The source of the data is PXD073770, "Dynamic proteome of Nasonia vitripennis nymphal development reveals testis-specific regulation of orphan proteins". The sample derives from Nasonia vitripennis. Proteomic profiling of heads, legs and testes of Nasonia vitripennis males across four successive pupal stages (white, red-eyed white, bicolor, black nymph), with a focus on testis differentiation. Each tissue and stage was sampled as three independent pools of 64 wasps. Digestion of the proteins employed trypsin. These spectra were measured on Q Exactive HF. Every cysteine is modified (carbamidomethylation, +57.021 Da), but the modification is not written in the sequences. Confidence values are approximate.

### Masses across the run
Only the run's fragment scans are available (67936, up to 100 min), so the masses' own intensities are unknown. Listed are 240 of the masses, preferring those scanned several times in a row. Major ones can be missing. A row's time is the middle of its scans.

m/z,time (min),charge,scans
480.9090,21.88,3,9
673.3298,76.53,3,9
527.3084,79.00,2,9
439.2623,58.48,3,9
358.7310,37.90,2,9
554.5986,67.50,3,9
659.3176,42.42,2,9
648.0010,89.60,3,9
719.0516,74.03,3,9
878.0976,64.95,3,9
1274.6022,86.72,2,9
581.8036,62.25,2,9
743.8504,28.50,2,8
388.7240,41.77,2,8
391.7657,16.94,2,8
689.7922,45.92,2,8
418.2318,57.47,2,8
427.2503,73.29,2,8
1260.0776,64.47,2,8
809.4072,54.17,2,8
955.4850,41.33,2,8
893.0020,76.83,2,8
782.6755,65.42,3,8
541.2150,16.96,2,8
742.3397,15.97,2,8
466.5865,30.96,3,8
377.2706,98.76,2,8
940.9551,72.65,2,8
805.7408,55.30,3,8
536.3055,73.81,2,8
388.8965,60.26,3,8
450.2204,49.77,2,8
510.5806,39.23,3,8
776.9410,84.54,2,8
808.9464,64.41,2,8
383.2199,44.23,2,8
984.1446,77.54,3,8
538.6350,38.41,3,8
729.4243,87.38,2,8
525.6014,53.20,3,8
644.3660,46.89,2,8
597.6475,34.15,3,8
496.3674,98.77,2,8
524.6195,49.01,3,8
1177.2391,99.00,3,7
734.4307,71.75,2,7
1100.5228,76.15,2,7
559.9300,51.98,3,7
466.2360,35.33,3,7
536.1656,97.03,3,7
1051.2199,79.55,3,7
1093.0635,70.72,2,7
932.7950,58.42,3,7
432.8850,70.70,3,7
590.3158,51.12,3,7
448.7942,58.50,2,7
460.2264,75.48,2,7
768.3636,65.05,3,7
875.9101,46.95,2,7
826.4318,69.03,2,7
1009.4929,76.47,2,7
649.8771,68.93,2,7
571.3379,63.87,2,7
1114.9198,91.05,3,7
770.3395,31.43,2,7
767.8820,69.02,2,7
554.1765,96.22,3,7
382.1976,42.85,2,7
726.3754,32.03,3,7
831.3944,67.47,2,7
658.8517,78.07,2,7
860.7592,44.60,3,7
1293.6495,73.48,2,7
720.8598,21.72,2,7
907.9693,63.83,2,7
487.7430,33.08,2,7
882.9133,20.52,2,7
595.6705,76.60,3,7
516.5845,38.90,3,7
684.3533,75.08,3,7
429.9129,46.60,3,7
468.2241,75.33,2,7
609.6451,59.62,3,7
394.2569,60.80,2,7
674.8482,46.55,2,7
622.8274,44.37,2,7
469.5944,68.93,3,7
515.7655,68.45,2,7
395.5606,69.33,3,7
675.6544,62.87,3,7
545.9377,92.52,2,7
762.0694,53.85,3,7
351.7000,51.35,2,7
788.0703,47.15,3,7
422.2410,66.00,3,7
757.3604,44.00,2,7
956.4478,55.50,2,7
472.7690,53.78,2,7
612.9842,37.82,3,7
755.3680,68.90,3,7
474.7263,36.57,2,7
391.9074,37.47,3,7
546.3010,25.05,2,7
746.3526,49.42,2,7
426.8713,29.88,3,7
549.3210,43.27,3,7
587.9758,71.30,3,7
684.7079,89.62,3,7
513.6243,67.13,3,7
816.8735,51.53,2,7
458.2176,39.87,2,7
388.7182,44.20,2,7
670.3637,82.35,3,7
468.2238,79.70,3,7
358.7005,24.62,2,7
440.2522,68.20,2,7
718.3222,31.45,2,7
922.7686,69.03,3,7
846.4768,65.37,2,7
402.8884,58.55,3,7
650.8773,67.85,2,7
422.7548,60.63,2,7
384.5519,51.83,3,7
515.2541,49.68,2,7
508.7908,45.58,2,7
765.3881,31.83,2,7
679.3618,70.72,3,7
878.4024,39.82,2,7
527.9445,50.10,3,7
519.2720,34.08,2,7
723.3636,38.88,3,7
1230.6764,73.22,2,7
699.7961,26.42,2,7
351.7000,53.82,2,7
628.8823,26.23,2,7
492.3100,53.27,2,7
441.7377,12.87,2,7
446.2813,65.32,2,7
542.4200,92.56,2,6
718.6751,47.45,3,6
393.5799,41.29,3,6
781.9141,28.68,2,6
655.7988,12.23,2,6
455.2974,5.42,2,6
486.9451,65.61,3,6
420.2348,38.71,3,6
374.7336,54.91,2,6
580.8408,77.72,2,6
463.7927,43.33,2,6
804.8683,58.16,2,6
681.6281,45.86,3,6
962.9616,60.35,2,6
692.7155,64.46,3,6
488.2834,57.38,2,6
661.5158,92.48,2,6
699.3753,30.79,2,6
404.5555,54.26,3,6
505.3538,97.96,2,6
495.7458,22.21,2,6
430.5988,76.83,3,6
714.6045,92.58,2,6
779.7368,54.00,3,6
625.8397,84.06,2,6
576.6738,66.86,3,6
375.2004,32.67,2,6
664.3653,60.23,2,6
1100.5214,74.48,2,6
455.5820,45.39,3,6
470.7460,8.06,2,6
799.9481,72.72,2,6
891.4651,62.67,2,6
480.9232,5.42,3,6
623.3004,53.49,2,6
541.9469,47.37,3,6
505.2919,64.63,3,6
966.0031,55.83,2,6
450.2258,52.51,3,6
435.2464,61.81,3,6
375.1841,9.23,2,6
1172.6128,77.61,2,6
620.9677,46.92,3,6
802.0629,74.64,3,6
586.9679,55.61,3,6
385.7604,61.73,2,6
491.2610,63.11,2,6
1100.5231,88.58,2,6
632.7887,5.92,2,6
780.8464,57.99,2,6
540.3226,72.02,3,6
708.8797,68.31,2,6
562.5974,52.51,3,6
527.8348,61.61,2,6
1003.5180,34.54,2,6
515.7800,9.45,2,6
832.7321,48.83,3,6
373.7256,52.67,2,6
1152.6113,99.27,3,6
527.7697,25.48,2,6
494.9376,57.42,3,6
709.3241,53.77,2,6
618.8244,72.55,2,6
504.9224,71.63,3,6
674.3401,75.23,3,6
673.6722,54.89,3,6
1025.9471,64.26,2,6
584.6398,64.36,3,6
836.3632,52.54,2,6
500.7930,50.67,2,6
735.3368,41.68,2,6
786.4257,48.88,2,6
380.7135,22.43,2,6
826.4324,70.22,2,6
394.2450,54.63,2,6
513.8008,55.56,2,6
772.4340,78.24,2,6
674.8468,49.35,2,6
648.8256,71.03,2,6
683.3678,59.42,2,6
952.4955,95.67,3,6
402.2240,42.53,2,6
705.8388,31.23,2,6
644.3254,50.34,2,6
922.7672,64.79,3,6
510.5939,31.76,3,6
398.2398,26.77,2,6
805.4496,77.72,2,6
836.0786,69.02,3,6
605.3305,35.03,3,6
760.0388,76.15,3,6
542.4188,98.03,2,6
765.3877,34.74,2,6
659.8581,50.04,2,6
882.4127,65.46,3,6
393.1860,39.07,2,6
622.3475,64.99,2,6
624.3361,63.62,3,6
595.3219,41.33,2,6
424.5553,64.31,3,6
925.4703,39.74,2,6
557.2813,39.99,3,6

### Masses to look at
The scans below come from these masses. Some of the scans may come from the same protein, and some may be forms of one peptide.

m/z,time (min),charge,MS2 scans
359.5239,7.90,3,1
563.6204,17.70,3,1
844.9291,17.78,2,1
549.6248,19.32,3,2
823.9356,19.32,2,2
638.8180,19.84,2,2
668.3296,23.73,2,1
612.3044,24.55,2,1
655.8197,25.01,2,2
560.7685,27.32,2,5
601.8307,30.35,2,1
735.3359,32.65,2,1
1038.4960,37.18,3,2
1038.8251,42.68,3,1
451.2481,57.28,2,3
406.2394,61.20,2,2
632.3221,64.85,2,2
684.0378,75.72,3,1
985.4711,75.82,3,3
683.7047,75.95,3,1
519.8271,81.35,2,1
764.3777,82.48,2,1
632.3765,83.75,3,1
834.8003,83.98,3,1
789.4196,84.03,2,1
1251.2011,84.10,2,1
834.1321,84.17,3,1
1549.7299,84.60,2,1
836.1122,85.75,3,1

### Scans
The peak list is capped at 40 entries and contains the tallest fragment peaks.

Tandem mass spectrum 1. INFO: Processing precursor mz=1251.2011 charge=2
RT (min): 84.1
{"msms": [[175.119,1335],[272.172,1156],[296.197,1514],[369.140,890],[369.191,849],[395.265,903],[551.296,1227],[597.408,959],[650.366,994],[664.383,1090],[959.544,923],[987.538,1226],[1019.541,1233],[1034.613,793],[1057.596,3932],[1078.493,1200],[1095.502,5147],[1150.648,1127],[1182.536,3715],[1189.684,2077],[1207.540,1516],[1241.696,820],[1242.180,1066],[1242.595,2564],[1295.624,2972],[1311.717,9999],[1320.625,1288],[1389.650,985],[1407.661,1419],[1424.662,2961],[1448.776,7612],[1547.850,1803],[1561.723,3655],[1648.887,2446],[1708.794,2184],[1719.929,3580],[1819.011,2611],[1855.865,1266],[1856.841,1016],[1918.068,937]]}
Peak identities:
y13+: 1311.717
y14+: 1448.776
y21++: 1057.596
y17+: 1719.929
y18+: 1819.011
y16+: 1648.887
b11+: 1189.684
y15+: 1547.850
int. PVV: 296.197
y1+: 175.119
y10+: 987.538
y22++: 1150.648
b6-H2O+: 664.383
parent-NH3++: 1242.180
y19+: 1918.068
y19++: 959.544
int. PVVV: 395.265
b3-H2O+: 369.191
parent-H2O++: 1241.696
b10-H2O+: 1034.613
What it could be: {"ISWPVVVATVHPNLGGWAGGIITR with an M+1 precursor": "very likely, 90%"}
Source protein: Translocator protein (100120467, A0A7M7G991)

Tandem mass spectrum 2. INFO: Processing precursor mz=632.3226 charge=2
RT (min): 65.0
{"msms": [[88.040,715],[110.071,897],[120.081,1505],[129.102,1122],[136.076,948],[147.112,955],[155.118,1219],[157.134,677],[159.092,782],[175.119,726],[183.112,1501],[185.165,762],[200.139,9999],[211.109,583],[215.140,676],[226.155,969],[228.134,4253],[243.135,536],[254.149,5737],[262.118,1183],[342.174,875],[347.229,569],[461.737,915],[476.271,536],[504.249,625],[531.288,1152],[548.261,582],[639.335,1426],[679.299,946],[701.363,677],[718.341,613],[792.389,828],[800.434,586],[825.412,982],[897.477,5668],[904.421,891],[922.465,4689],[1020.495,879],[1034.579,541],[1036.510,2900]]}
Peak identities:
a2+: 200.139
y7+: 922.465
b2+: 228.134
y8+: 1036.510
y5+: 639.335
y1-H2O+: 129.102
y6+: 825.412
y1+: 147.112
Imm-Y: 136.076
y7++: 461.737
b3+: 342.174
Imm-W: 159.092
b2-NH3+: 211.109
y3+: 347.229
y4+: 476.271
What it could be: {"NINPWYESLK": "near certain, 99%"}
Source protein: Translocator protein (100120467, A0A7M7G991)

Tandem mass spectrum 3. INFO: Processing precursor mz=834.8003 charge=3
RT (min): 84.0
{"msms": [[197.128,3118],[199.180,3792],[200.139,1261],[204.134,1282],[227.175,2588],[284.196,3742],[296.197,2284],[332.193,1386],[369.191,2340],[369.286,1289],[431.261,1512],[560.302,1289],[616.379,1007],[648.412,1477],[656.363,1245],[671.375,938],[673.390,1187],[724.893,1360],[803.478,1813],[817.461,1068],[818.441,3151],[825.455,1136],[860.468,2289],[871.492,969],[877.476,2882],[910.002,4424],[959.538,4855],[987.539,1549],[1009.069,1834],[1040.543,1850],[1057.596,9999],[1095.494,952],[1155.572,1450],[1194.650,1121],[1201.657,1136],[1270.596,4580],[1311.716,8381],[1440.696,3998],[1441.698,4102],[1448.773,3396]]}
Peak identities:
y21++: 1057.596
y13+: 1311.716
y19++: 959.538
y18++: 910.002
int. II-CO: 199.180
int. GII: 284.196
y14+: 1448.773
int. PV: 197.128
int. II: 227.175
b3-H2O+: 369.191
y17++: 860.468
int. PVV: 296.197
y20++: 1009.069
y10+: 987.539
y14++: 724.893
y13++: 656.363
y6+: 616.379
What it could be: {"ISWPVVVATVHPNLGGWAGGIITR with an M+2 precursor": "very likely, 90%"}
Source protein: Translocator protein (100120467, A0A7M7G991)

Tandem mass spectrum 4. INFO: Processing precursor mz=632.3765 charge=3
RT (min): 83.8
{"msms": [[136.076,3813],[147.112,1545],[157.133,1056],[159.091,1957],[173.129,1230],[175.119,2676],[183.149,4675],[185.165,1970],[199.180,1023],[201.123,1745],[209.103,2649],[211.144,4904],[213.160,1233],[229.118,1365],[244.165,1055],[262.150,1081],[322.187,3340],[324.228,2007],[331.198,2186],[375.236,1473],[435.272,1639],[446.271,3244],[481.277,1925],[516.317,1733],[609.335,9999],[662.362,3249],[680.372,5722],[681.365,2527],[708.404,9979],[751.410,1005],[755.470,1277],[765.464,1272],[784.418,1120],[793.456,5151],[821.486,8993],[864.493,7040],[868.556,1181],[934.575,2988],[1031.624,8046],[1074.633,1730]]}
Peak identities:
y5+: 609.335
y6+: 708.404
y7+: 821.486
y9+: 1031.624
b9+: 864.493
b7+: 680.372
b8+: 793.456
int. PL: 211.144
int. PL-CO: 183.149
Imm-Y: 136.076
b3+: 322.187
b7-H2O+: 662.362
y4+: 446.271
y8+: 934.575
y1+: 175.119
b2+: 209.103
int. PLI: 324.228
int. IV-CO: 185.165
b10++: 481.277
int. IS: 201.123
y9++: 516.317
b11+: 1074.633
b4+: 435.272
y3+: 375.236
a8+: 765.464
int. IV: 213.160
int. IS-CO: 173.129
y2+: 262.150
What it could be: {"AHIITSGIAPLIVYAISR": "near certain, 99%"}
Source protein: Armadillo repeat-containing protein 6 homolog (100119665, A0A7M7LLX3)

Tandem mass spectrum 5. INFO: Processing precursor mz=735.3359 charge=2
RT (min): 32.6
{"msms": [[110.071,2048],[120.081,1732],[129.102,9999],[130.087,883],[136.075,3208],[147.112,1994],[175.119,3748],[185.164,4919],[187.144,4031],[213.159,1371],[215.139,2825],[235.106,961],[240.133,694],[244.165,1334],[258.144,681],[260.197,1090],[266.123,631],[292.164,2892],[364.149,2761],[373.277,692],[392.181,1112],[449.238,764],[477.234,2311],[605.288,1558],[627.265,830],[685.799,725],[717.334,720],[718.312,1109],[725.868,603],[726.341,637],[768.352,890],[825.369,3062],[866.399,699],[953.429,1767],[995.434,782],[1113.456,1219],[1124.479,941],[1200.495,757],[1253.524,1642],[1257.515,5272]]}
Peak identities:
y11+: 1257.515
a2+: 185.164
y1+: 175.119
Imm-Y: 136.075
y7+: 825.369
y8+: 953.429
y5+: 605.288
b2+: 213.159
y9+: 1113.456
y6+: 768.352
y10+: 1200.495
y12++: 685.799
int. IGS-H2O: 240.133
int. IGS: 258.144
parent-H2O++: 726.341
What it could be: {"VIGSCQGYSEVDR": "near certain, 99%"}
Source protein: Disks large-associated protein 4 (A0A7M7QVM8)

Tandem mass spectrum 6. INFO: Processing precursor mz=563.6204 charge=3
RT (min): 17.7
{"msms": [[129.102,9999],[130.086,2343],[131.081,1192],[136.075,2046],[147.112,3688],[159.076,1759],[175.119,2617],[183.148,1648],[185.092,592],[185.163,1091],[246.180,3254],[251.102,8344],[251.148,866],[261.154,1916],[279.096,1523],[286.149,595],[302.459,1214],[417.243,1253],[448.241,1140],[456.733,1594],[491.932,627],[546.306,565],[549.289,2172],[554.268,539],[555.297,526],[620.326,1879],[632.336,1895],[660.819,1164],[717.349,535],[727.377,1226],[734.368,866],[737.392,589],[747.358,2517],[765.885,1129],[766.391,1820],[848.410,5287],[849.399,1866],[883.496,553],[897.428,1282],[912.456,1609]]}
Peak identities:
y1-H2O+: 129.102
y8+: 848.410
y1+: 147.112
y2+: 246.180
y1-NH3+: 130.086
y5+: 549.289
y6+: 620.326
y14++ isotope: 766.391
b2+: 159.076
a2+: 131.081
y12++: 660.819
y4+: 448.241
y14++: 765.885
y7+: 734.368
b7-NH3+: 737.392
y7-NH3+: 717.349
What it could be: {"ASPIKQESNNATSDVK": "near certain, 99%"}
Source protein: Disks large-associated protein 4 (A0A7M7QVM8)

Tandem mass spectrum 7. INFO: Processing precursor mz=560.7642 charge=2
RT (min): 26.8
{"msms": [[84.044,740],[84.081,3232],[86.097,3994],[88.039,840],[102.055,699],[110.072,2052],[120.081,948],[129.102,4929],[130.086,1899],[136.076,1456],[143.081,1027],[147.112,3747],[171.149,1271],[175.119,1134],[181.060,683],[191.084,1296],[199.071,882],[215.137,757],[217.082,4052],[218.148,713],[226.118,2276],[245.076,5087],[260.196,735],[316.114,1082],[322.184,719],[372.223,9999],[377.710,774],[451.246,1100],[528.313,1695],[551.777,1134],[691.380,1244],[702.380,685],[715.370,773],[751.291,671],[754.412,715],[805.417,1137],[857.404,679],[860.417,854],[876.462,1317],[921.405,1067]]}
Peak identities:
y3+: 372.223
b2+: 245.076
y1-H2O+: 129.102
a2+: 217.082
y1+: 147.112
Imm-K-NH3: 84.081
int. PQ: 226.118
y1-NH3+: 130.086
y5+: 528.313
Imm-Y: 136.076
y8+: 876.462
y6+: 691.380
y7+: 805.417
b3+: 316.114
a1+: 88.039
Imm-E-H2O: 84.044
Imm-E: 102.055
What it could be: {"DEANYGVPQK": "very likely, 90%"}
Source protein: Small ribosomal subunit protein RACK1 (100117752, A0A7M7QRJ8)

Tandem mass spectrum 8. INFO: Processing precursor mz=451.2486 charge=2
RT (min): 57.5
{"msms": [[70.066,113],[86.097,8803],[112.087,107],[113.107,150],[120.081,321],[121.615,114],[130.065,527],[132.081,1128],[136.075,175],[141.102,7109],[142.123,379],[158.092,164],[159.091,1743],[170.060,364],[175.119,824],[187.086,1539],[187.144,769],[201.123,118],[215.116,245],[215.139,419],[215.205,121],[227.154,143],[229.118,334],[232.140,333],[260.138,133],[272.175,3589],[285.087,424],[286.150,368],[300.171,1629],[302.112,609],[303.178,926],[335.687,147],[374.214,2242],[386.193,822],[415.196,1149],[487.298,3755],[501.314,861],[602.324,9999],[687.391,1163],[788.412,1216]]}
Peak identities:
y6+: 602.324
Imm-L/I: 86.097
y5+: 487.298
a2+: 272.175
y4+: 374.214
Imm-W: 159.091
b2+: 300.171
b3+: 415.196
y3+: 303.178
y1+: 175.119
y7-NH3++: 386.193
int. WD: 302.112
y3-NH3+: 286.150
int. DL: 229.118
y2+: 232.140
y2-NH3+: 215.116
y1-NH3+: 158.092
int. DL-CO: 201.123
Imm-R-NH3: 112.087
What it could be: {"LWDLAAGR": "near certain, 99%"}
Source protein: Small ribosomal subunit protein RACK1 (100117752, A0A7M7QRJ8)

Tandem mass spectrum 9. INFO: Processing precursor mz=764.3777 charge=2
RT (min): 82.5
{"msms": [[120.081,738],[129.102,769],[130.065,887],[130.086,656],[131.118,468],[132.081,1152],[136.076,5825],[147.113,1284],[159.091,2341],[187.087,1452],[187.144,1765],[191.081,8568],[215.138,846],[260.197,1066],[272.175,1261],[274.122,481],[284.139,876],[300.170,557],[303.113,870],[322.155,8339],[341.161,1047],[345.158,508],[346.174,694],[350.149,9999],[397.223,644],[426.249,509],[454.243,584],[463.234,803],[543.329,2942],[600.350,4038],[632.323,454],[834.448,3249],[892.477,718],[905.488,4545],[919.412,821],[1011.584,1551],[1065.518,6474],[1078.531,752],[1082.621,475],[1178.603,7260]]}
Peak identities:
b2+: 350.149
a2+: 322.155
y10+: 1178.603
y9+: 1065.518
Imm-Y: 136.076
y8+: 905.488
y5+: 600.350
y7+: 834.448
y4+: 543.329
Imm-W: 159.091
y1+: 147.113
int. WL-CO: 272.175
y2+: 260.197
int. GPW: 341.161
int. PW: 284.139
int. CAA: 303.113
b3+: 463.234
y1-H2O+: 129.102
y1-NH3+: 130.086
int. PWI: 397.223
int. GPWI: 454.243
int. WL: 300.170
int. LCA: 345.158
int. LC: 274.122
What it could be: {"YWLCAAYGPWIK": "near certain, 99%"}
Source protein: Small ribosomal subunit protein RACK1 (100117752, A0A7M7QRJ8)

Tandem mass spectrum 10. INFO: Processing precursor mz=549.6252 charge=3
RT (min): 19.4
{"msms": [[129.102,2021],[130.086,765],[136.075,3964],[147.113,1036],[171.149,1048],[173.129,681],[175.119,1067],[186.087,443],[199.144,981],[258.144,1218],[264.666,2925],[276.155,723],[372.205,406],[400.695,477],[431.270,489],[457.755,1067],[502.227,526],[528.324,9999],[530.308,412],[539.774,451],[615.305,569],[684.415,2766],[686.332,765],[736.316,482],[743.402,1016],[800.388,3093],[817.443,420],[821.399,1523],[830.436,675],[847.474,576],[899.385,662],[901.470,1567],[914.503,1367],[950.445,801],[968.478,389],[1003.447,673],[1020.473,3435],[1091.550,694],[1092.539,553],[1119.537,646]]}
Peak identities:
y4+: 528.324
Imm-Y: 136.075
b9+: 1020.473
b7+: 800.388
y4++: 264.666
y6+: 684.415
y1+: 175.119
a10+: 1091.550
b9-NH3+: 1003.447
b10+: 1119.537
y7+: 847.474
b5+: 615.305
b9-NH3++: 502.227
y3+: 431.270
b7++: 400.695
int. AN: 186.087
What it could be: {"LTRDEANYGVPQKR": "near certain, 99%"}
Source protein: Small ribosomal subunit protein RACK1 (100117752, A0A7M7QRJ8)

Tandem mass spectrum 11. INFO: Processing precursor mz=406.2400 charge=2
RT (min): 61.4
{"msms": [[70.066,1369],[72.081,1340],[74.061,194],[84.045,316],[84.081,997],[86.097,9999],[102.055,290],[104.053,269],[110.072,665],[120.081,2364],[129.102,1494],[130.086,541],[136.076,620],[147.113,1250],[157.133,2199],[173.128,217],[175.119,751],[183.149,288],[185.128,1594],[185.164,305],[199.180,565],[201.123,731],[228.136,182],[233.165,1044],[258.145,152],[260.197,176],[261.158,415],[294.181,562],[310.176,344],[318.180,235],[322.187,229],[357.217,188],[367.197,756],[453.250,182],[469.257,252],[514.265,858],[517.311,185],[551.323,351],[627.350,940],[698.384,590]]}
Peak identities:
Imm-L/I: 86.097
Imm-F: 120.081
a2+: 157.133
b2+: 185.128
y1-H2O+: 129.102
y1+: 147.113
int. LF-CO: 233.165
Imm-K-NH3: 84.081
y5+: 627.350
y4+: 514.265
y3+: 367.197
Imm-Y: 136.076
y6+: 698.384
y1-NH3+: 130.086
int. LF: 261.158
y2+: 310.176
int. LFG: 318.180
What it could be: {"LALFGYK": "near certain, 99%"}
Source protein: Nuclear pore complex protein Nup85 (100120346, A0A7M7G5D5)

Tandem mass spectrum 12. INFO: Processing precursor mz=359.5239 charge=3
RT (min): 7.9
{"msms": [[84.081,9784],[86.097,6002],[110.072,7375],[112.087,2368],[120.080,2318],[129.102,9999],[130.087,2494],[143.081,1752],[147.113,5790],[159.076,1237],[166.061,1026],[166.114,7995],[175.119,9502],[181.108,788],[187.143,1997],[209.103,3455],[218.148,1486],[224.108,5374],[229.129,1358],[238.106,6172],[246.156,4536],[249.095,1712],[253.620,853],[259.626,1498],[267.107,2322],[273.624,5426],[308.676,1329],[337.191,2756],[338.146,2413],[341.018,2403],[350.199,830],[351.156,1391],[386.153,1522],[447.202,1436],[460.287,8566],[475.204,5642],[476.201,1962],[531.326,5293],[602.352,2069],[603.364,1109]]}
Peak identities:
y1+: 175.119
y4+: 460.287
Imm-H: 110.072
b4++: 238.106
Imm-L/I: 86.097
b4+: 475.204
b5++: 273.624
y5+: 531.326
y2+: 246.156
b2+: 209.103
b3+: 338.146
Imm-R-NH3: 112.087
int. HE: 267.107
int. AA: 143.081
y2-NH3+: 229.129
a2+: 181.108
What it could be: {"AHEHAATIAR": "near certain, 99%"}
Source protein: Armadillo repeat-containing protein 6 homolog (100119665, A0A7M7LLX3)

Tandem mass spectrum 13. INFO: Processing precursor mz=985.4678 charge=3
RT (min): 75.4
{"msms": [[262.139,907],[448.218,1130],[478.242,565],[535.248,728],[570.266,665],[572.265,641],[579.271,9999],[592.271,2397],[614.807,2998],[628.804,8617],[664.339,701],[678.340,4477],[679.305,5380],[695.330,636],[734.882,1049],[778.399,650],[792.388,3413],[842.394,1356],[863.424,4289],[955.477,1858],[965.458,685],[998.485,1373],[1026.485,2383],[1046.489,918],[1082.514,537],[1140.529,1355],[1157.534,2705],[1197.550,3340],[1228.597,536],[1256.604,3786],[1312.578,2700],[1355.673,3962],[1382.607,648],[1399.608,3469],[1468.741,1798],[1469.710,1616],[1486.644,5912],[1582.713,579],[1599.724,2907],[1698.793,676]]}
Peak identities:
b10++: 579.271
b11++: 628.804
y14+: 1486.644
y6+: 679.305
b12++: 678.340
y8+: 863.424
b12+: 1355.673
b11+: 1256.604
y13+: 1399.608
y7+: 792.388
y11+: 1197.550
y15+: 1599.724
b10+: 1157.534
y12+: 1312.578
y5+: 592.271
y9+: 1026.485
b8+: 955.477
b7+: 842.394
y10+: 1140.529
y3+: 448.218
b13++: 734.882
b19++: 1046.489
y2+: 262.139
y4+: 535.248
y16+: 1698.793
b10-H2O++: 570.266
b14++: 778.399
b6+: 695.330
b8++: 478.242
What it could be: {"LYGHSHFISDVVLSSDGNYALSGSWDK": "near certain, 99%"}
Source protein: Small ribosomal subunit protein RACK1 (100117752, A0A7M7QRJ8)

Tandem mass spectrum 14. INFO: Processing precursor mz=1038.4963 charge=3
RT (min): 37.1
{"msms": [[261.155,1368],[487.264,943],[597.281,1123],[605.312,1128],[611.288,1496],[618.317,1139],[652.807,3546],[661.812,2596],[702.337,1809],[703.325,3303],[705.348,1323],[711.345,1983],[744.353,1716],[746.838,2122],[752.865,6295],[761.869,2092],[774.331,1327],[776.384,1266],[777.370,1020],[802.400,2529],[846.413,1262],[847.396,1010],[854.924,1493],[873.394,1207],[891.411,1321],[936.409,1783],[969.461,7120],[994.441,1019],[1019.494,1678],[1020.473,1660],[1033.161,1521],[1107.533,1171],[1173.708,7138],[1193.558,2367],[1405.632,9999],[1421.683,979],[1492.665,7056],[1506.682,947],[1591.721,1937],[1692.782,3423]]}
Peak identities:
y14+: 1405.632
y15+: 1492.665
b14-H2O++: 752.865
b12-H2O++: 652.807
y17+: 1692.782
y14++: 703.325
b12++: 661.812
b15-H2O++: 802.400
y12+: 1193.558
y15++: 746.838
b14++: 761.869
b13++: 711.345
y16+: 1591.721
b13-H2O++: 702.337
y9+: 936.409
b11++: 611.288
b16++: 854.924
y2+: 261.155
y7+: 705.348
y8+: 776.384
b16-NH3++: 846.413
b10+: 1107.533
y6+: 618.317
y12++: 597.281
b9+: 994.441
b13+: 1421.683
What it could be: {"INHNGHTGYLNTVTVSPDGSLCASGGKDNK": "very likely, 90%"}
Source protein: Small ribosomal subunit protein RACK1 (100117752, A0A7M7QRJ8)

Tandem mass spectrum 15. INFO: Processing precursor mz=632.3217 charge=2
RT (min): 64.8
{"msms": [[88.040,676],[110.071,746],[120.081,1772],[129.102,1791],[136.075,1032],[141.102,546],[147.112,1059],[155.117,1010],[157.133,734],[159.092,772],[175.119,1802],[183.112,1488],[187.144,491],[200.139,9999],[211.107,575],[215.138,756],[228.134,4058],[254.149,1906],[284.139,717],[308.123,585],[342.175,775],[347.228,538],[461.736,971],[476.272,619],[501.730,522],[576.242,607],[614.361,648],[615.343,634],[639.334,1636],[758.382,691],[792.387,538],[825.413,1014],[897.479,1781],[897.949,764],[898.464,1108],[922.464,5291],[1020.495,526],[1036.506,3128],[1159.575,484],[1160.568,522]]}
Same precursor as scan 2 and at about the same time. Recurring here: scan 2's y1+, y3+, y4+, y5+, y6+, y7+, y7++ and y8+.
Peak identities:
a2+: 200.139
y7+: 922.464
b2+: 228.134
y8+: 1036.506
y1-H2O+: 129.102
y5+: 639.334
y1+: 147.112
Imm-Y: 136.075
y6+: 825.413
y7++: 461.736
b3+: 342.175
Imm-W: 159.092
int. PW: 284.139
y4+: 476.272
int. PWYE: 576.242
b2-NH3+: 211.107
y3+: 347.228
What it could be: {"NINPWYESLK": "near certain, 99%"}
Source protein: Translocator protein (100120467, A0A7M7G991)

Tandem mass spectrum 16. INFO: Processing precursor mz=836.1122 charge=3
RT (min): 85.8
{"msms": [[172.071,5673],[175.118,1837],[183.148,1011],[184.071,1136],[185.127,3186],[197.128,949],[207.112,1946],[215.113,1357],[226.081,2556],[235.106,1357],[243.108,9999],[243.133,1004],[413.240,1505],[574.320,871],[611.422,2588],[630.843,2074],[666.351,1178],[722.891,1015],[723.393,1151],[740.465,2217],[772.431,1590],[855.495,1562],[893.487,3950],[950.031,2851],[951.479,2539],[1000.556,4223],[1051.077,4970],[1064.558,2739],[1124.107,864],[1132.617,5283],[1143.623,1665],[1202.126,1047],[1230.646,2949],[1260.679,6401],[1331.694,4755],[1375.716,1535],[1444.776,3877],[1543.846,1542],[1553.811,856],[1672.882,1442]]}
Peak identities:
b3+: 243.108
b2+: 172.071
y19++: 1132.617
y18++: 1051.077
y11+: 1331.694
y17++: 1000.556
y15++: 893.487
y12+: 1444.776
y10+: 1230.646
y16++: 950.031
y5+: 611.422
b3-NH3+: 226.081
y6+: 740.465
int. AY-CO: 207.112
y1+: 175.118
y9+: 1143.623
y13++: 772.431
y7+: 855.495
y13+: 1543.846
y14+: 1672.882
a3+: 215.113
int. AY: 235.106
y11++: 666.351
y12++ isotope: 723.393
y12++: 722.891
int. LE: 243.133
What it could be: {"NGAYTTLLEVITSCKDEPLLLR": "near certain, 99%"}
Source protein: Armadillo repeat-containing protein 6 homolog (100119665, A0A7M7LLX3)
Further peaks fit a co-eluting peptide: LALDPVLDYVEGIQK/2 at m/z 836.96, with b2+ 185.127, b4+ 413.240, y5+ 574.320, y8+ 951.479, y9+ 1064.558, y11+ 1260.679

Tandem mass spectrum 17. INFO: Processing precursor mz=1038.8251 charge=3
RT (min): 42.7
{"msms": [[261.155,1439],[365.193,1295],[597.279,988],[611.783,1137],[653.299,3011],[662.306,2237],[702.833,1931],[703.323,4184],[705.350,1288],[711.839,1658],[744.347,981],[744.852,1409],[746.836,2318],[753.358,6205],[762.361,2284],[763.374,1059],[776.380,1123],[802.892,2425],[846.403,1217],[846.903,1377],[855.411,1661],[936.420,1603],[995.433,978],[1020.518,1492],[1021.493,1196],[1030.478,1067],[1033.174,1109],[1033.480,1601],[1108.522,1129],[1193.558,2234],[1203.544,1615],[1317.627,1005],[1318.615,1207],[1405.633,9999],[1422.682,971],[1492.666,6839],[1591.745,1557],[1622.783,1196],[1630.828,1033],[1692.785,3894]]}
Relative to scan 14, the neutral mass is about 0.99 Da heavier. The peaks in common include scan 14's y12+, y12++, y14+, y14++, y15+, y15++, y16+ and y17+. Shifted by that mass, divided by the ion's charge: scan 14's b9+ to 995.433, b10+ to 1108.522, b11++ to 611.783, b12++ to 662.306, b13+ to 1422.682.
Peak identities:
y14+: 1405.633
y15+: 1492.666
b14-H2O++: 753.358
y14++: 703.323
y17+: 1692.785
b12-H2O++: 653.299
b15-H2O++: 802.892
y15++: 746.836
b14++: 762.361
b12++: 662.306
y12+: 1193.558
b13-H2O++: 702.833
b16++: 855.411
b13++: 711.839
y9+: 936.420
b20++: 1033.480
y16+: 1591.745
y2+: 261.155
y17++: 846.903
b3+: 365.193
y7+: 705.350
b16-H2O++: 846.403
b15+: 1622.783
b11++: 611.783
b10+: 1108.522
y8+: 776.380
y12++: 597.279
b9+: 995.433
b13+: 1422.682
What it could be: {"INHN(deam)GHTGYLNTVTVSPDGSLCASGGKDNK": "likely, 70%"}
Source protein: Small ribosomal subunit protein RACK1 (100117752, A0A7M7QRJ8), if the peptide is right

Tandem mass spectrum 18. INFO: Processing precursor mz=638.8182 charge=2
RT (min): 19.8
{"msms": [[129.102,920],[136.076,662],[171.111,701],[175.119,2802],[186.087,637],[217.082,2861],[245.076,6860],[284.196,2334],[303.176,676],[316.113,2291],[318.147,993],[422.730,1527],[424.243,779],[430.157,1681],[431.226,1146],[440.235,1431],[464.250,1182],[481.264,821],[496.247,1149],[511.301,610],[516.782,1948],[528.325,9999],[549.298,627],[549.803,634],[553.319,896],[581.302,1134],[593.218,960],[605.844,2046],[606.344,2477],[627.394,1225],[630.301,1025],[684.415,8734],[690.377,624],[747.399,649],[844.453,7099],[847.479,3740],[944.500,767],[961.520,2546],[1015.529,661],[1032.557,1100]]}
Relative to scan 7, this peptide measures about 156.11 Da heavier. Shared peaks include scan 7's b2+ and b3+. Shifted by that mass: scan 7's y3+ to 528.325 (y4+ here), y5+ to 684.415 (y6+ here), y6+ to 847.479 (y7+ here), y7+ to 961.520 (y8+ here), y8+ to 1032.557 (y9+ here).
Peak identities:
y4+: 528.325
y6+: 684.415
b2+: 245.076
y7+: 847.479
a2+: 217.082
y1+: 175.119
y8+: 961.520
b3+: 316.113
y9++: 516.782
b4+: 430.157
y5+: 627.394
y10++: 581.302
y9+: 1032.557
parent-NH3++: 630.301
b5+: 593.218
y8++: 481.264
y7++: 424.243
y8-NH3+: 944.500
Imm-Y: 136.076
y9-NH3+: 1015.529
int. AN: 186.087
y4-NH3+: 511.301
What it could be: {"DEANYGVPQKR": "near certain, 99%"}
Source protein: Small ribosomal subunit protein RACK1 (100117752, A0A7M7QRJ8)
Further peaks fit a co-eluting peptide: IGIM(ox)PGHIHQR/2 at m/z 637.84, with b2+ 171.111, b3+ 284.196, y2+ 303.176, y3+ 440.235, y4+ 553.319, y5+ 690.377, y6+ 747.399, y7+ 844.453

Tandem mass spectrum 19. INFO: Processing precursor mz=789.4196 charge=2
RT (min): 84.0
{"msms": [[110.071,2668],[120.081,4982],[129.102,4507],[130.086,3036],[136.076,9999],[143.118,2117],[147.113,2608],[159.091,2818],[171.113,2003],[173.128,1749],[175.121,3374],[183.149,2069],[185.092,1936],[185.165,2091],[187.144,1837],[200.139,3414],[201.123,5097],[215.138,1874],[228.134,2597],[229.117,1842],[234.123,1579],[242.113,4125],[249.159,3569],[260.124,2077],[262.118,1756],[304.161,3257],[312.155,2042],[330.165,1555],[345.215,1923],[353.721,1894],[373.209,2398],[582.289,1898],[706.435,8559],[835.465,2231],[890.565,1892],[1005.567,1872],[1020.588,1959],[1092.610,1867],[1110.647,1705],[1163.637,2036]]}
Peak identities:
Imm-F: 120.081
y1+: 175.121
y7+: 835.465
y11+: 1163.637
y9+: 1005.567
y10+: 1092.610
What it could be: {"GEGGIASGIALSELFR with an M+1 precursor": "likely, 80%"}
Source protein: Uncharacterized protein (A0A7M7PZD6), if the peptide is right

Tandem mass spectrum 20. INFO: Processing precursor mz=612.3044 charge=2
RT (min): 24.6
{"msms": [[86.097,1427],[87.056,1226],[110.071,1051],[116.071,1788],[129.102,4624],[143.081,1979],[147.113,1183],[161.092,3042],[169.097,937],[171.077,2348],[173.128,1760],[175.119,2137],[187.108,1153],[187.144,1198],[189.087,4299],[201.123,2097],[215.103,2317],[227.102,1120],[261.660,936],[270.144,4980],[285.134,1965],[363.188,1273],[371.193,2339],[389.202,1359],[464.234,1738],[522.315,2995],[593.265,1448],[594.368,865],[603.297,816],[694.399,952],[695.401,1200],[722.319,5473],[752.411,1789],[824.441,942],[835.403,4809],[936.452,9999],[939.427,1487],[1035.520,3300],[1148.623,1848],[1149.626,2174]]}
Peak identities:
y8+: 936.452
y6+: 722.319
b3-H2O+: 270.144
y7+: 835.403
y1-H2O+: 129.102
b2+: 189.087
y9+: 1035.520
a2+: 161.092
b2-H2O+: 171.077
b4-H2O+: 371.193
int. TV: 201.123
int. TV-CO: 173.128
y4+: 464.234
Imm-L/I: 86.097
b4+: 389.202
y3+: 363.188
y1+: 147.113
parent-H2O++: 603.297
What it could be: {"STVTIEETSEK": "near certain, 99%"}
Source protein: Translocator protein (100120467, A0A7M7G991)

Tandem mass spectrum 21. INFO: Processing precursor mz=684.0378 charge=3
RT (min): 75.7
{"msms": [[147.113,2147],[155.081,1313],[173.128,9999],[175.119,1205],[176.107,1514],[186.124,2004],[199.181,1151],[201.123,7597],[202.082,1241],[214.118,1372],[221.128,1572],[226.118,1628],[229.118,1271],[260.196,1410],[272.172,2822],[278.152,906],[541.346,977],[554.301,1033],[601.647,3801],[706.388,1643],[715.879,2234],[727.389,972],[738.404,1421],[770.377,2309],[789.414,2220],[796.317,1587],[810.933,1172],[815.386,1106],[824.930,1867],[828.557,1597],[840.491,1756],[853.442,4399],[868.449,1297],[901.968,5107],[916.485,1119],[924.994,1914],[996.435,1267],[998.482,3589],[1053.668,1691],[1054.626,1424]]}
Peak identities:
a2+: 173.128
b2+: 201.123
y1+: 147.113
y16++: 924.994
y9+: 1053.668
y7+: 828.557
y2+: 260.196
y15++: 868.449
b9+: 996.435
y14++: 810.933
y16-NH3++: 916.485
What it could be: {"SLLDSNHNDPQTLQLILK with an M+1 precursor": "very likely, 90%"}
Source protein: Armadillo repeat-containing protein 6 homolog (100119665, A0A7M7LLX3)

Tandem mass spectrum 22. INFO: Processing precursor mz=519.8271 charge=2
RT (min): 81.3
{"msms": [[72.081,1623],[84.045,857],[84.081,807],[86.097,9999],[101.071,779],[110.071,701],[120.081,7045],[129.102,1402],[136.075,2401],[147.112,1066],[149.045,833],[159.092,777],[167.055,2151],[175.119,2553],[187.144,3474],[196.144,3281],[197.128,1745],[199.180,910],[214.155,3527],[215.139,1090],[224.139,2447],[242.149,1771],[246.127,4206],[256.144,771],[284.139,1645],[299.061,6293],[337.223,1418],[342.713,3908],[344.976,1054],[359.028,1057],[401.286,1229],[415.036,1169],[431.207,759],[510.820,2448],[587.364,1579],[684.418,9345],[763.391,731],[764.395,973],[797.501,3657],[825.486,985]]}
Peak identities:
Imm-L/I: 86.097
y5+: 684.418
y5++: 342.713
y6+: 797.501
a2+: 214.155
y1+: 175.119
parent-H2O++: 510.820
b2-H2O+: 224.139
b2+: 242.149
int. PW: 284.139
y4+: 587.364
b3-H2O+: 337.223
y3+: 401.286
Imm-Q-NH3: 84.045
a1+: 101.071
Imm-W: 159.092
int. PW-CO: 256.144
What it could be: {"QILPWIIR": "near certain, 99%"}
Source protein: Uncharacterized protein (A0A7M7PZD6)

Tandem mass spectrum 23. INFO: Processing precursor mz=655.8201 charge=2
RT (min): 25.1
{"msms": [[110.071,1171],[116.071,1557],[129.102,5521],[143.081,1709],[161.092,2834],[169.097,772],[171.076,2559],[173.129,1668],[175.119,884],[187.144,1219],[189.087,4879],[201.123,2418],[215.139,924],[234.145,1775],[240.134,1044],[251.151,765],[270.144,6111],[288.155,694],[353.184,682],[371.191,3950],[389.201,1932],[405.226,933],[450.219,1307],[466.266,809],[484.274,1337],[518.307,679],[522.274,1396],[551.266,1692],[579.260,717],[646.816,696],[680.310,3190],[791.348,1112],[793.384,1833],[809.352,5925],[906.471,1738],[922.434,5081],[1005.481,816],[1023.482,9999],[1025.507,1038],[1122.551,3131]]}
Compared with scan 20, this peptide measures about 87.03 Da heavier. Shared peaks include scan 20's b2+ and b4+. Shifted by that mass: that scan's y1+ to 234.145 (y2+ here), y3+ to 450.219 (y4+ here), y4+ to 551.266 (y5+ here), y6+ to 809.352 (y7+ here), y7+ to 922.434 (y8+ here).
Peak identities:
y9+: 1023.482
b3-H2O+: 270.144
y7+: 809.352
y8+: 922.434
b2+: 189.087
b4-H2O+: 371.191
y6+: 680.310
y10+: 1122.551
a2+: 161.092
b2-H2O+: 171.076
int. TV: 201.123
b4+: 389.201
y2+: 234.145
y5+: 551.266
int. TV-CO: 173.129
b5-H2O+: 484.274
y4+: 450.219
int. TI-CO: 187.144
y7-H2O+: 791.348
int. TI: 215.139
y9-H2O+: 1005.481
parent-H2O++: 646.816
b3+: 288.155
What it could be: {"STVTIEETSEKS": "near certain, 99%"}
Source protein: Translocator protein (100120467, A0A7M7G991)

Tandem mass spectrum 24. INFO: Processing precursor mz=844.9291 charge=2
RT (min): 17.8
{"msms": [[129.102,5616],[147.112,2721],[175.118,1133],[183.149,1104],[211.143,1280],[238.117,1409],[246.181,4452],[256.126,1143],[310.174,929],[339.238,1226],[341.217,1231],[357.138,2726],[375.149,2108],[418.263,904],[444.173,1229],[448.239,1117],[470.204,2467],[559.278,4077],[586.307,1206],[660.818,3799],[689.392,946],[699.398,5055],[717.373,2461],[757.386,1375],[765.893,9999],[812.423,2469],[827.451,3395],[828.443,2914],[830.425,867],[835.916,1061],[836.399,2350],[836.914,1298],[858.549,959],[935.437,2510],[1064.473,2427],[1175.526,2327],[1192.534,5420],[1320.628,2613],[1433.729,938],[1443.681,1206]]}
The same neutral mass as scan 6, at another charge and at about the same time. Shared peaks include scan 6's y1+, y2+, y4+, y12++ and y14++.
Peak identities:
y14++: 765.893
y1-H2O+: 129.102
y11+: 1192.534
y2+: 246.181
y12++: 660.818
y1+: 147.112
y12+: 1320.628
y9+: 935.437
y13++: 717.373
y10+: 1064.473
parent-NH3++: 836.399
y11-NH3+: 1175.526
int. ATSD: 375.149
b3-H2O+: 238.117
y14-NH3++: 757.386
int. PI: 211.143
int. PIK: 339.238
b14+: 1443.681
b3+: 256.126
y4+: 448.239
int. PI-CO: 183.149
parent-H2O++: 835.916
y13+: 1433.729
What it could be: {"ASPIKQESNNATSDVK": "near certain, 99%"}
Source protein: Disks large-associated protein 4 (A0A7M7QVM8)

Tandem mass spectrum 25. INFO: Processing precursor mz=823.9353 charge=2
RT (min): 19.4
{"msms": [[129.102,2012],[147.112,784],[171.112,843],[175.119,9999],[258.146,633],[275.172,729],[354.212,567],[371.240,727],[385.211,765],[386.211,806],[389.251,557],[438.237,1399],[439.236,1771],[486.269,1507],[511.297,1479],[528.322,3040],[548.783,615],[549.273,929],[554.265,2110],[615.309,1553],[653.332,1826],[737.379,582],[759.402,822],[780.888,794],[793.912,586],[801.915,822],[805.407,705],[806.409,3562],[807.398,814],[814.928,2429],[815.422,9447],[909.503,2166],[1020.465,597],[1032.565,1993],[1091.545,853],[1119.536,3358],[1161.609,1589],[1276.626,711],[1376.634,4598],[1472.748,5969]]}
The same neutral mass as scan 10, in a different charge state and at about the same time. The peaks in common include that scan's b5+, b9+, b10+, y1+ and y4+.
Peak identities:
y1+: 175.119
parent-NH3++: 815.422
b13+: 1472.748
b10+: 1119.536
y4+: 528.322
parent-H2O++: 814.928
y9+: 1032.565
y10+: 1161.609
b5+: 615.309
b4+: 486.269
y4-NH3+: 511.297
a10+: 1091.545
b3+: 371.240
y11+: 1276.626
b9+: 1020.465
b3-NH3+: 354.212
What it could be: {"LTRDEANYGVPQKR": "very likely, 90%"}
Source protein: Small ribosomal subunit protein RACK1 (100117752, A0A7M7QRJ8)

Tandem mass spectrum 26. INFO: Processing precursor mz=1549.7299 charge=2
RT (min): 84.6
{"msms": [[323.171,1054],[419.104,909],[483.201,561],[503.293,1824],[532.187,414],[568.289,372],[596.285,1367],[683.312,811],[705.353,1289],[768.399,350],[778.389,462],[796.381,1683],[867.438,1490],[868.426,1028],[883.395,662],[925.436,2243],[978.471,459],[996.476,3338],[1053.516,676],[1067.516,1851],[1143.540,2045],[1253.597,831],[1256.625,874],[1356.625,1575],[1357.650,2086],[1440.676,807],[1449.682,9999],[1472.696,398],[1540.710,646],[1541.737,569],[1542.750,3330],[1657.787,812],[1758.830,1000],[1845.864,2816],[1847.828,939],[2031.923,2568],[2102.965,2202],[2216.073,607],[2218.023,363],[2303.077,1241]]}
Peak identities:
y26++: 1449.682
b9+: 996.476
y14+: 1542.750
y17+: 1845.864
y18+: 2031.923
y8+: 925.436
b19+: 2102.965
y12+: 1357.650
y10+: 1143.540
b10+: 1067.516
y4+: 503.293
b7+: 796.381
int. PPQCL: 596.285
y6+: 705.353
y21+: 2303.077
int. PPQ: 323.171
y7+: 868.426
y16+: 1758.830
y11+: 1256.625
b11+: 1253.597
y15+: 1657.787
y26-H2O++: 1440.676
b8+: 883.395
parent-H2O++: 1540.710
y20+: 2216.073
int. PPQC: 483.201
b9-H2O+: 978.471
What it could be: {"AEPPQCLSLAWSTDGQTLFAGYSDNTIR": "near certain, 99%"}
Source protein: Small ribosomal subunit protein RACK1 (100117752, A0A7M7QRJ8)

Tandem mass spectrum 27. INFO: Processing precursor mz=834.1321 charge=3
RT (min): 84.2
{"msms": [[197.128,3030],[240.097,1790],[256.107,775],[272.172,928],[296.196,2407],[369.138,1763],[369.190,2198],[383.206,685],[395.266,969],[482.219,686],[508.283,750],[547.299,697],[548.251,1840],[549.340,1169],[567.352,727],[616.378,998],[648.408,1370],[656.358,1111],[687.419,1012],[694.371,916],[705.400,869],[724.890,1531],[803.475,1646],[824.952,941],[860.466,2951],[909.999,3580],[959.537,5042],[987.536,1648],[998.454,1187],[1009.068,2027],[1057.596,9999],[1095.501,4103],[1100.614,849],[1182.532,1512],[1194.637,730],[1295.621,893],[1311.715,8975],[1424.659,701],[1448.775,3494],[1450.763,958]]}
Peak identities:
y21++: 1057.596
y13+: 1311.715
y19++: 959.537
y18++: 909.999
y14+: 1448.775
int. PV: 197.128
y17++: 860.466
int. PVV: 296.196
b3-H2O+: 369.190
y20++: 1009.068
y10+: 987.536
y14++: 724.890
y13++: 656.358
y7+: 687.419
y6+: 616.378
int. PVVV: 395.266
y16++: 824.952
y21+++: 705.400
y11+: 1100.614
int. PVVVAT: 567.352
int. WPV: 383.206
What it could be: {"ISWPVVVATVHPNLGGWAGGIITR": "near certain, 99%"}
Source protein: Translocator protein (100120467, A0A7M7G991)

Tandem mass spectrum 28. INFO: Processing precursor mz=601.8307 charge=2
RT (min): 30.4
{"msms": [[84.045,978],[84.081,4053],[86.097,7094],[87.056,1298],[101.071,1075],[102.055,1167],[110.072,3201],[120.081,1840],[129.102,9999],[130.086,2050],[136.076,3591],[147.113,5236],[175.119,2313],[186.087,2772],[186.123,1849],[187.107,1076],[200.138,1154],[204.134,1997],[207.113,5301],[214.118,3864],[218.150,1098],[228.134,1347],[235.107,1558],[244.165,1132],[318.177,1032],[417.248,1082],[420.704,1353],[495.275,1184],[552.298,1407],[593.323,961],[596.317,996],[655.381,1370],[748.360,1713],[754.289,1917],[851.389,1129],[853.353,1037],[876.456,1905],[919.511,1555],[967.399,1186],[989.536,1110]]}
Peak identities:
y1-H2O+: 129.102
Imm-L/I: 86.097
y1+: 147.113
Imm-K-NH3: 84.081
b2+: 214.118
y1-NH3+: 130.086
y2+: 204.134
y7+: 876.456
a2+: 186.123
y6+: 748.360
y9++: 552.298
Imm-N: 87.056
y8++: 495.275
Imm-E: 102.055
y8+: 989.536
y2-NH3+: 187.107
Imm-Q: 101.071
Imm-E-H2O: 84.045
parent-NH3++: 593.323
What it could be: {"VNLKEQWTGK": "near certain, 99%"}
Source protein: Armadillo repeat-containing protein 6 homolog (100119665, A0A7M7LLX3)

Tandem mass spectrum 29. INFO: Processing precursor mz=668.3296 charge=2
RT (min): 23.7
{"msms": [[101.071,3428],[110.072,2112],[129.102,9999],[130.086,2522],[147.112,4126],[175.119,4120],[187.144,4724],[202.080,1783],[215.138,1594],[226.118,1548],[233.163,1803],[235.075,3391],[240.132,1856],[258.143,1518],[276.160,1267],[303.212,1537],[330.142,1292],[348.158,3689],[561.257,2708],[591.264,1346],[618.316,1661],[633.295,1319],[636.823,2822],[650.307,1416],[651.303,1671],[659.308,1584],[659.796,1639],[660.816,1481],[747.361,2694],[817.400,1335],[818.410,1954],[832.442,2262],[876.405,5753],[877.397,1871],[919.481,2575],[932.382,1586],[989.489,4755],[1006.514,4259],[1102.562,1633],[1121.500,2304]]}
Peak identities:
y9-NH3+: 989.489
y9+: 1006.514
y1+: 175.119
Imm-Q: 101.071
y8+: 919.481
y7+: 832.442
b2+: 202.080
b3+: 330.142
What it could be: {"NSQSSNTLEVTR": "very likely, 90%", "TICELKDAEEK": "long shot, 5%"}
Source protein: Integrator complex subunit 5 (A0A7M7H6A3)

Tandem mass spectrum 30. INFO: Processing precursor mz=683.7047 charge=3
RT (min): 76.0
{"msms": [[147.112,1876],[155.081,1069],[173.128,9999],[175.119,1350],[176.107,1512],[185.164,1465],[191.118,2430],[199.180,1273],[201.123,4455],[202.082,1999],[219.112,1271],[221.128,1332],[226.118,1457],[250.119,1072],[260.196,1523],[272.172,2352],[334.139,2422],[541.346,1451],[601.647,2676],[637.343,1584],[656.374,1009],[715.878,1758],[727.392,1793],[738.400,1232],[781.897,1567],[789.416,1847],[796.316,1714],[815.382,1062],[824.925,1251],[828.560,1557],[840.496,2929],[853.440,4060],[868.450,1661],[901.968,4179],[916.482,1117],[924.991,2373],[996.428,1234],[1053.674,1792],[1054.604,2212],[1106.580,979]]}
Peak identities:
a2+: 173.128
b2+: 201.123
y16++: 924.991
y1+: 147.112
y9+: 1053.674
y15++: 868.450
y7+: 828.560
y2+: 260.196
b9+: 996.428
y16-NH3++: 916.482
What it could be: {"SLLDSNHNDPQTLQLILK": "very likely, 90%"}
Source protein: Armadillo repeat-containing protein 6 homolog (100119665, A0A7M7LLX3)

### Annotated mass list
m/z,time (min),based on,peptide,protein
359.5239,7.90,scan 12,AHEHAATIAR,Armadillo repeat-containing protein 6 homolog (A0A7M7LLX3)
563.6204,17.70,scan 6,ASPIKQESNNATSDVK,Disks large-associated protein 4 (A0A7M7QVM8)
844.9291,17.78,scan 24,ASPIKQESNNATSDVK,Disks large-associated protein 4 (A0A7M7QVM8)
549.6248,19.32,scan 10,LTRDEANYGVPQKR,Small ribosomal subunit protein RACK1 (A0A7M7QRJ8)
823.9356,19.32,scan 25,LTRDEANYGVPQKR,Small ribosomal subunit protein RACK1 (A0A7M7QRJ8)
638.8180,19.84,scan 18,DEANYGVPQKR,Small ribosomal subunit protein RACK1 (A0A7M7QRJ8)
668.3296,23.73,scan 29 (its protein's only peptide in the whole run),NSQSSNTLEVTR,Integrator complex subunit 5 (A0A7M7H6A3) (rests on one peptide)
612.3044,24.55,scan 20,STVTIEETSEK,Translocator protein (A0A7M7G991)
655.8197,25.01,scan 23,STVTIEETSEKS,Translocator protein (A0A7M7G991)
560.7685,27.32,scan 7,DEANYGVPQK,Small ribosomal subunit protein RACK1 (A0A7M7QRJ8)
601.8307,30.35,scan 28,VNLKEQWTGK,Armadillo repeat-containing protein 6 homolog (A0A7M7LLX3)
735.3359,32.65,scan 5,VIGSCQGYSEVDR,Disks large-associated protein 4 (A0A7M7QVM8)
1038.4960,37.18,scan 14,INHNGHTGYLNTVTVSPDGSLCASGGKDNK,Small ribosomal subunit protein RACK1 (A0A7M7QRJ8)
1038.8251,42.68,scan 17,INHN(deam)GHTGYLNTVTVSPDGSLCASGGKDNK (uncertain),"Small ribosomal subunit protein RACK1 (A0A7M7QRJ8), if the peptide is right"
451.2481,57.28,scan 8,LWDLAAGR,Small ribosomal subunit protein RACK1 (A0A7M7QRJ8)
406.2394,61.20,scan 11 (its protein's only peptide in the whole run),LALFGYK,Nuclear pore complex protein Nup85 (A0A7M7G5D5) (rests on one peptide)
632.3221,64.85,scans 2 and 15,NINPWYESLK,Translocator protein (A0A7M7G991)
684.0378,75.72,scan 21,SLLDSNHNDPQTLQLILK with an M+1 precursor,Armadillo repeat-containing protein 6 homolog (A0A7M7LLX3)
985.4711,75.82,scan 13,LYGHSHFISDVVLSSDGNYALSGSWDK,Small ribosomal subunit protein RACK1 (A0A7M7QRJ8)
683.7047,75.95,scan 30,SLLDSNHNDPQTLQLILK,Armadillo repeat-containing protein 6 homolog (A0A7M7LLX3)
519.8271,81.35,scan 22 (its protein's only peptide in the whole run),QILPWIIR,Uncharacterized protein (A0A7M7PZD6) (rests on one peptide)
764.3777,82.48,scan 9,YWLCAAYGPWIK,Small ribosomal subunit protein RACK1 (A0A7M7QRJ8)
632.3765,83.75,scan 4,AHIITSGIAPLIVYAISR,Armadillo repeat-containing protein 6 homolog (A0A7M7LLX3)
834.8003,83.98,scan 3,ISWPVVVATVHPNLGGWAGGIITR with an M+2 precursor,Translocator protein (A0A7M7G991)
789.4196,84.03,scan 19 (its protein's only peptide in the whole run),GEGGIASGIALSELFR with an M+1 precursor (uncertain),"Uncharacterized protein (A0A7M7PZD6), if the peptide is right (rests on one peptide)"
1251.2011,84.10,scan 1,ISWPVVVATVHPNLGGWAGGIITR with an M+1 precursor,Translocator protein (A0A7M7G991)
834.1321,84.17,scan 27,ISWPVVVATVHPNLGGWAGGIITR,Translocator protein (A0A7M7G991)
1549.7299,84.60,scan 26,AEPPQCLSLAWSTDGQTLFAGYSDNTIR,Small ribosomal subunit protein RACK1 (A0A7M7QRJ8)
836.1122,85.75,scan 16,NGAYTTLLEVITSCKDEPLLLR,Armadillo repeat-containing protein 6 homolog (A0A7M7LLX3)

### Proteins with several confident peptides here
- Scans 1, 2, 3, 15, 20, 23 and 27: 4 peptides of Translocator protein (100120467, A0A7M7G991). These scans cover residues 5-28, 30-39 and 163-174 of its 175 residues.
- Scans 4, 12, 16, 21, 28 and 30: 5 peptides of Armadillo repeat-containing protein 6 homolog (100119665, A0A7M7LLX3). These scans cover residues 102-123, 150-167, 229-238, 319-336 and 444-453 of its 460 residues.
- Scans 5, 6 and 24: 2 peptides of Disks large-associated protein 4 (A0A7M7QVM8). These scans cover residues 533-545 and 747-762 of its 1000 residues.
- Scans 7, 8, 9, 10, 13, 14, 18, 25 and 26: 8 peptides of Small ribosomal subunit protein RACK1 (100117752, A0A7M7QRJ8). These scans cover residues 45-85, 89-96, 186-215, 246-257 and 281-308 of its 317 residues. Scan 17 may belong here too.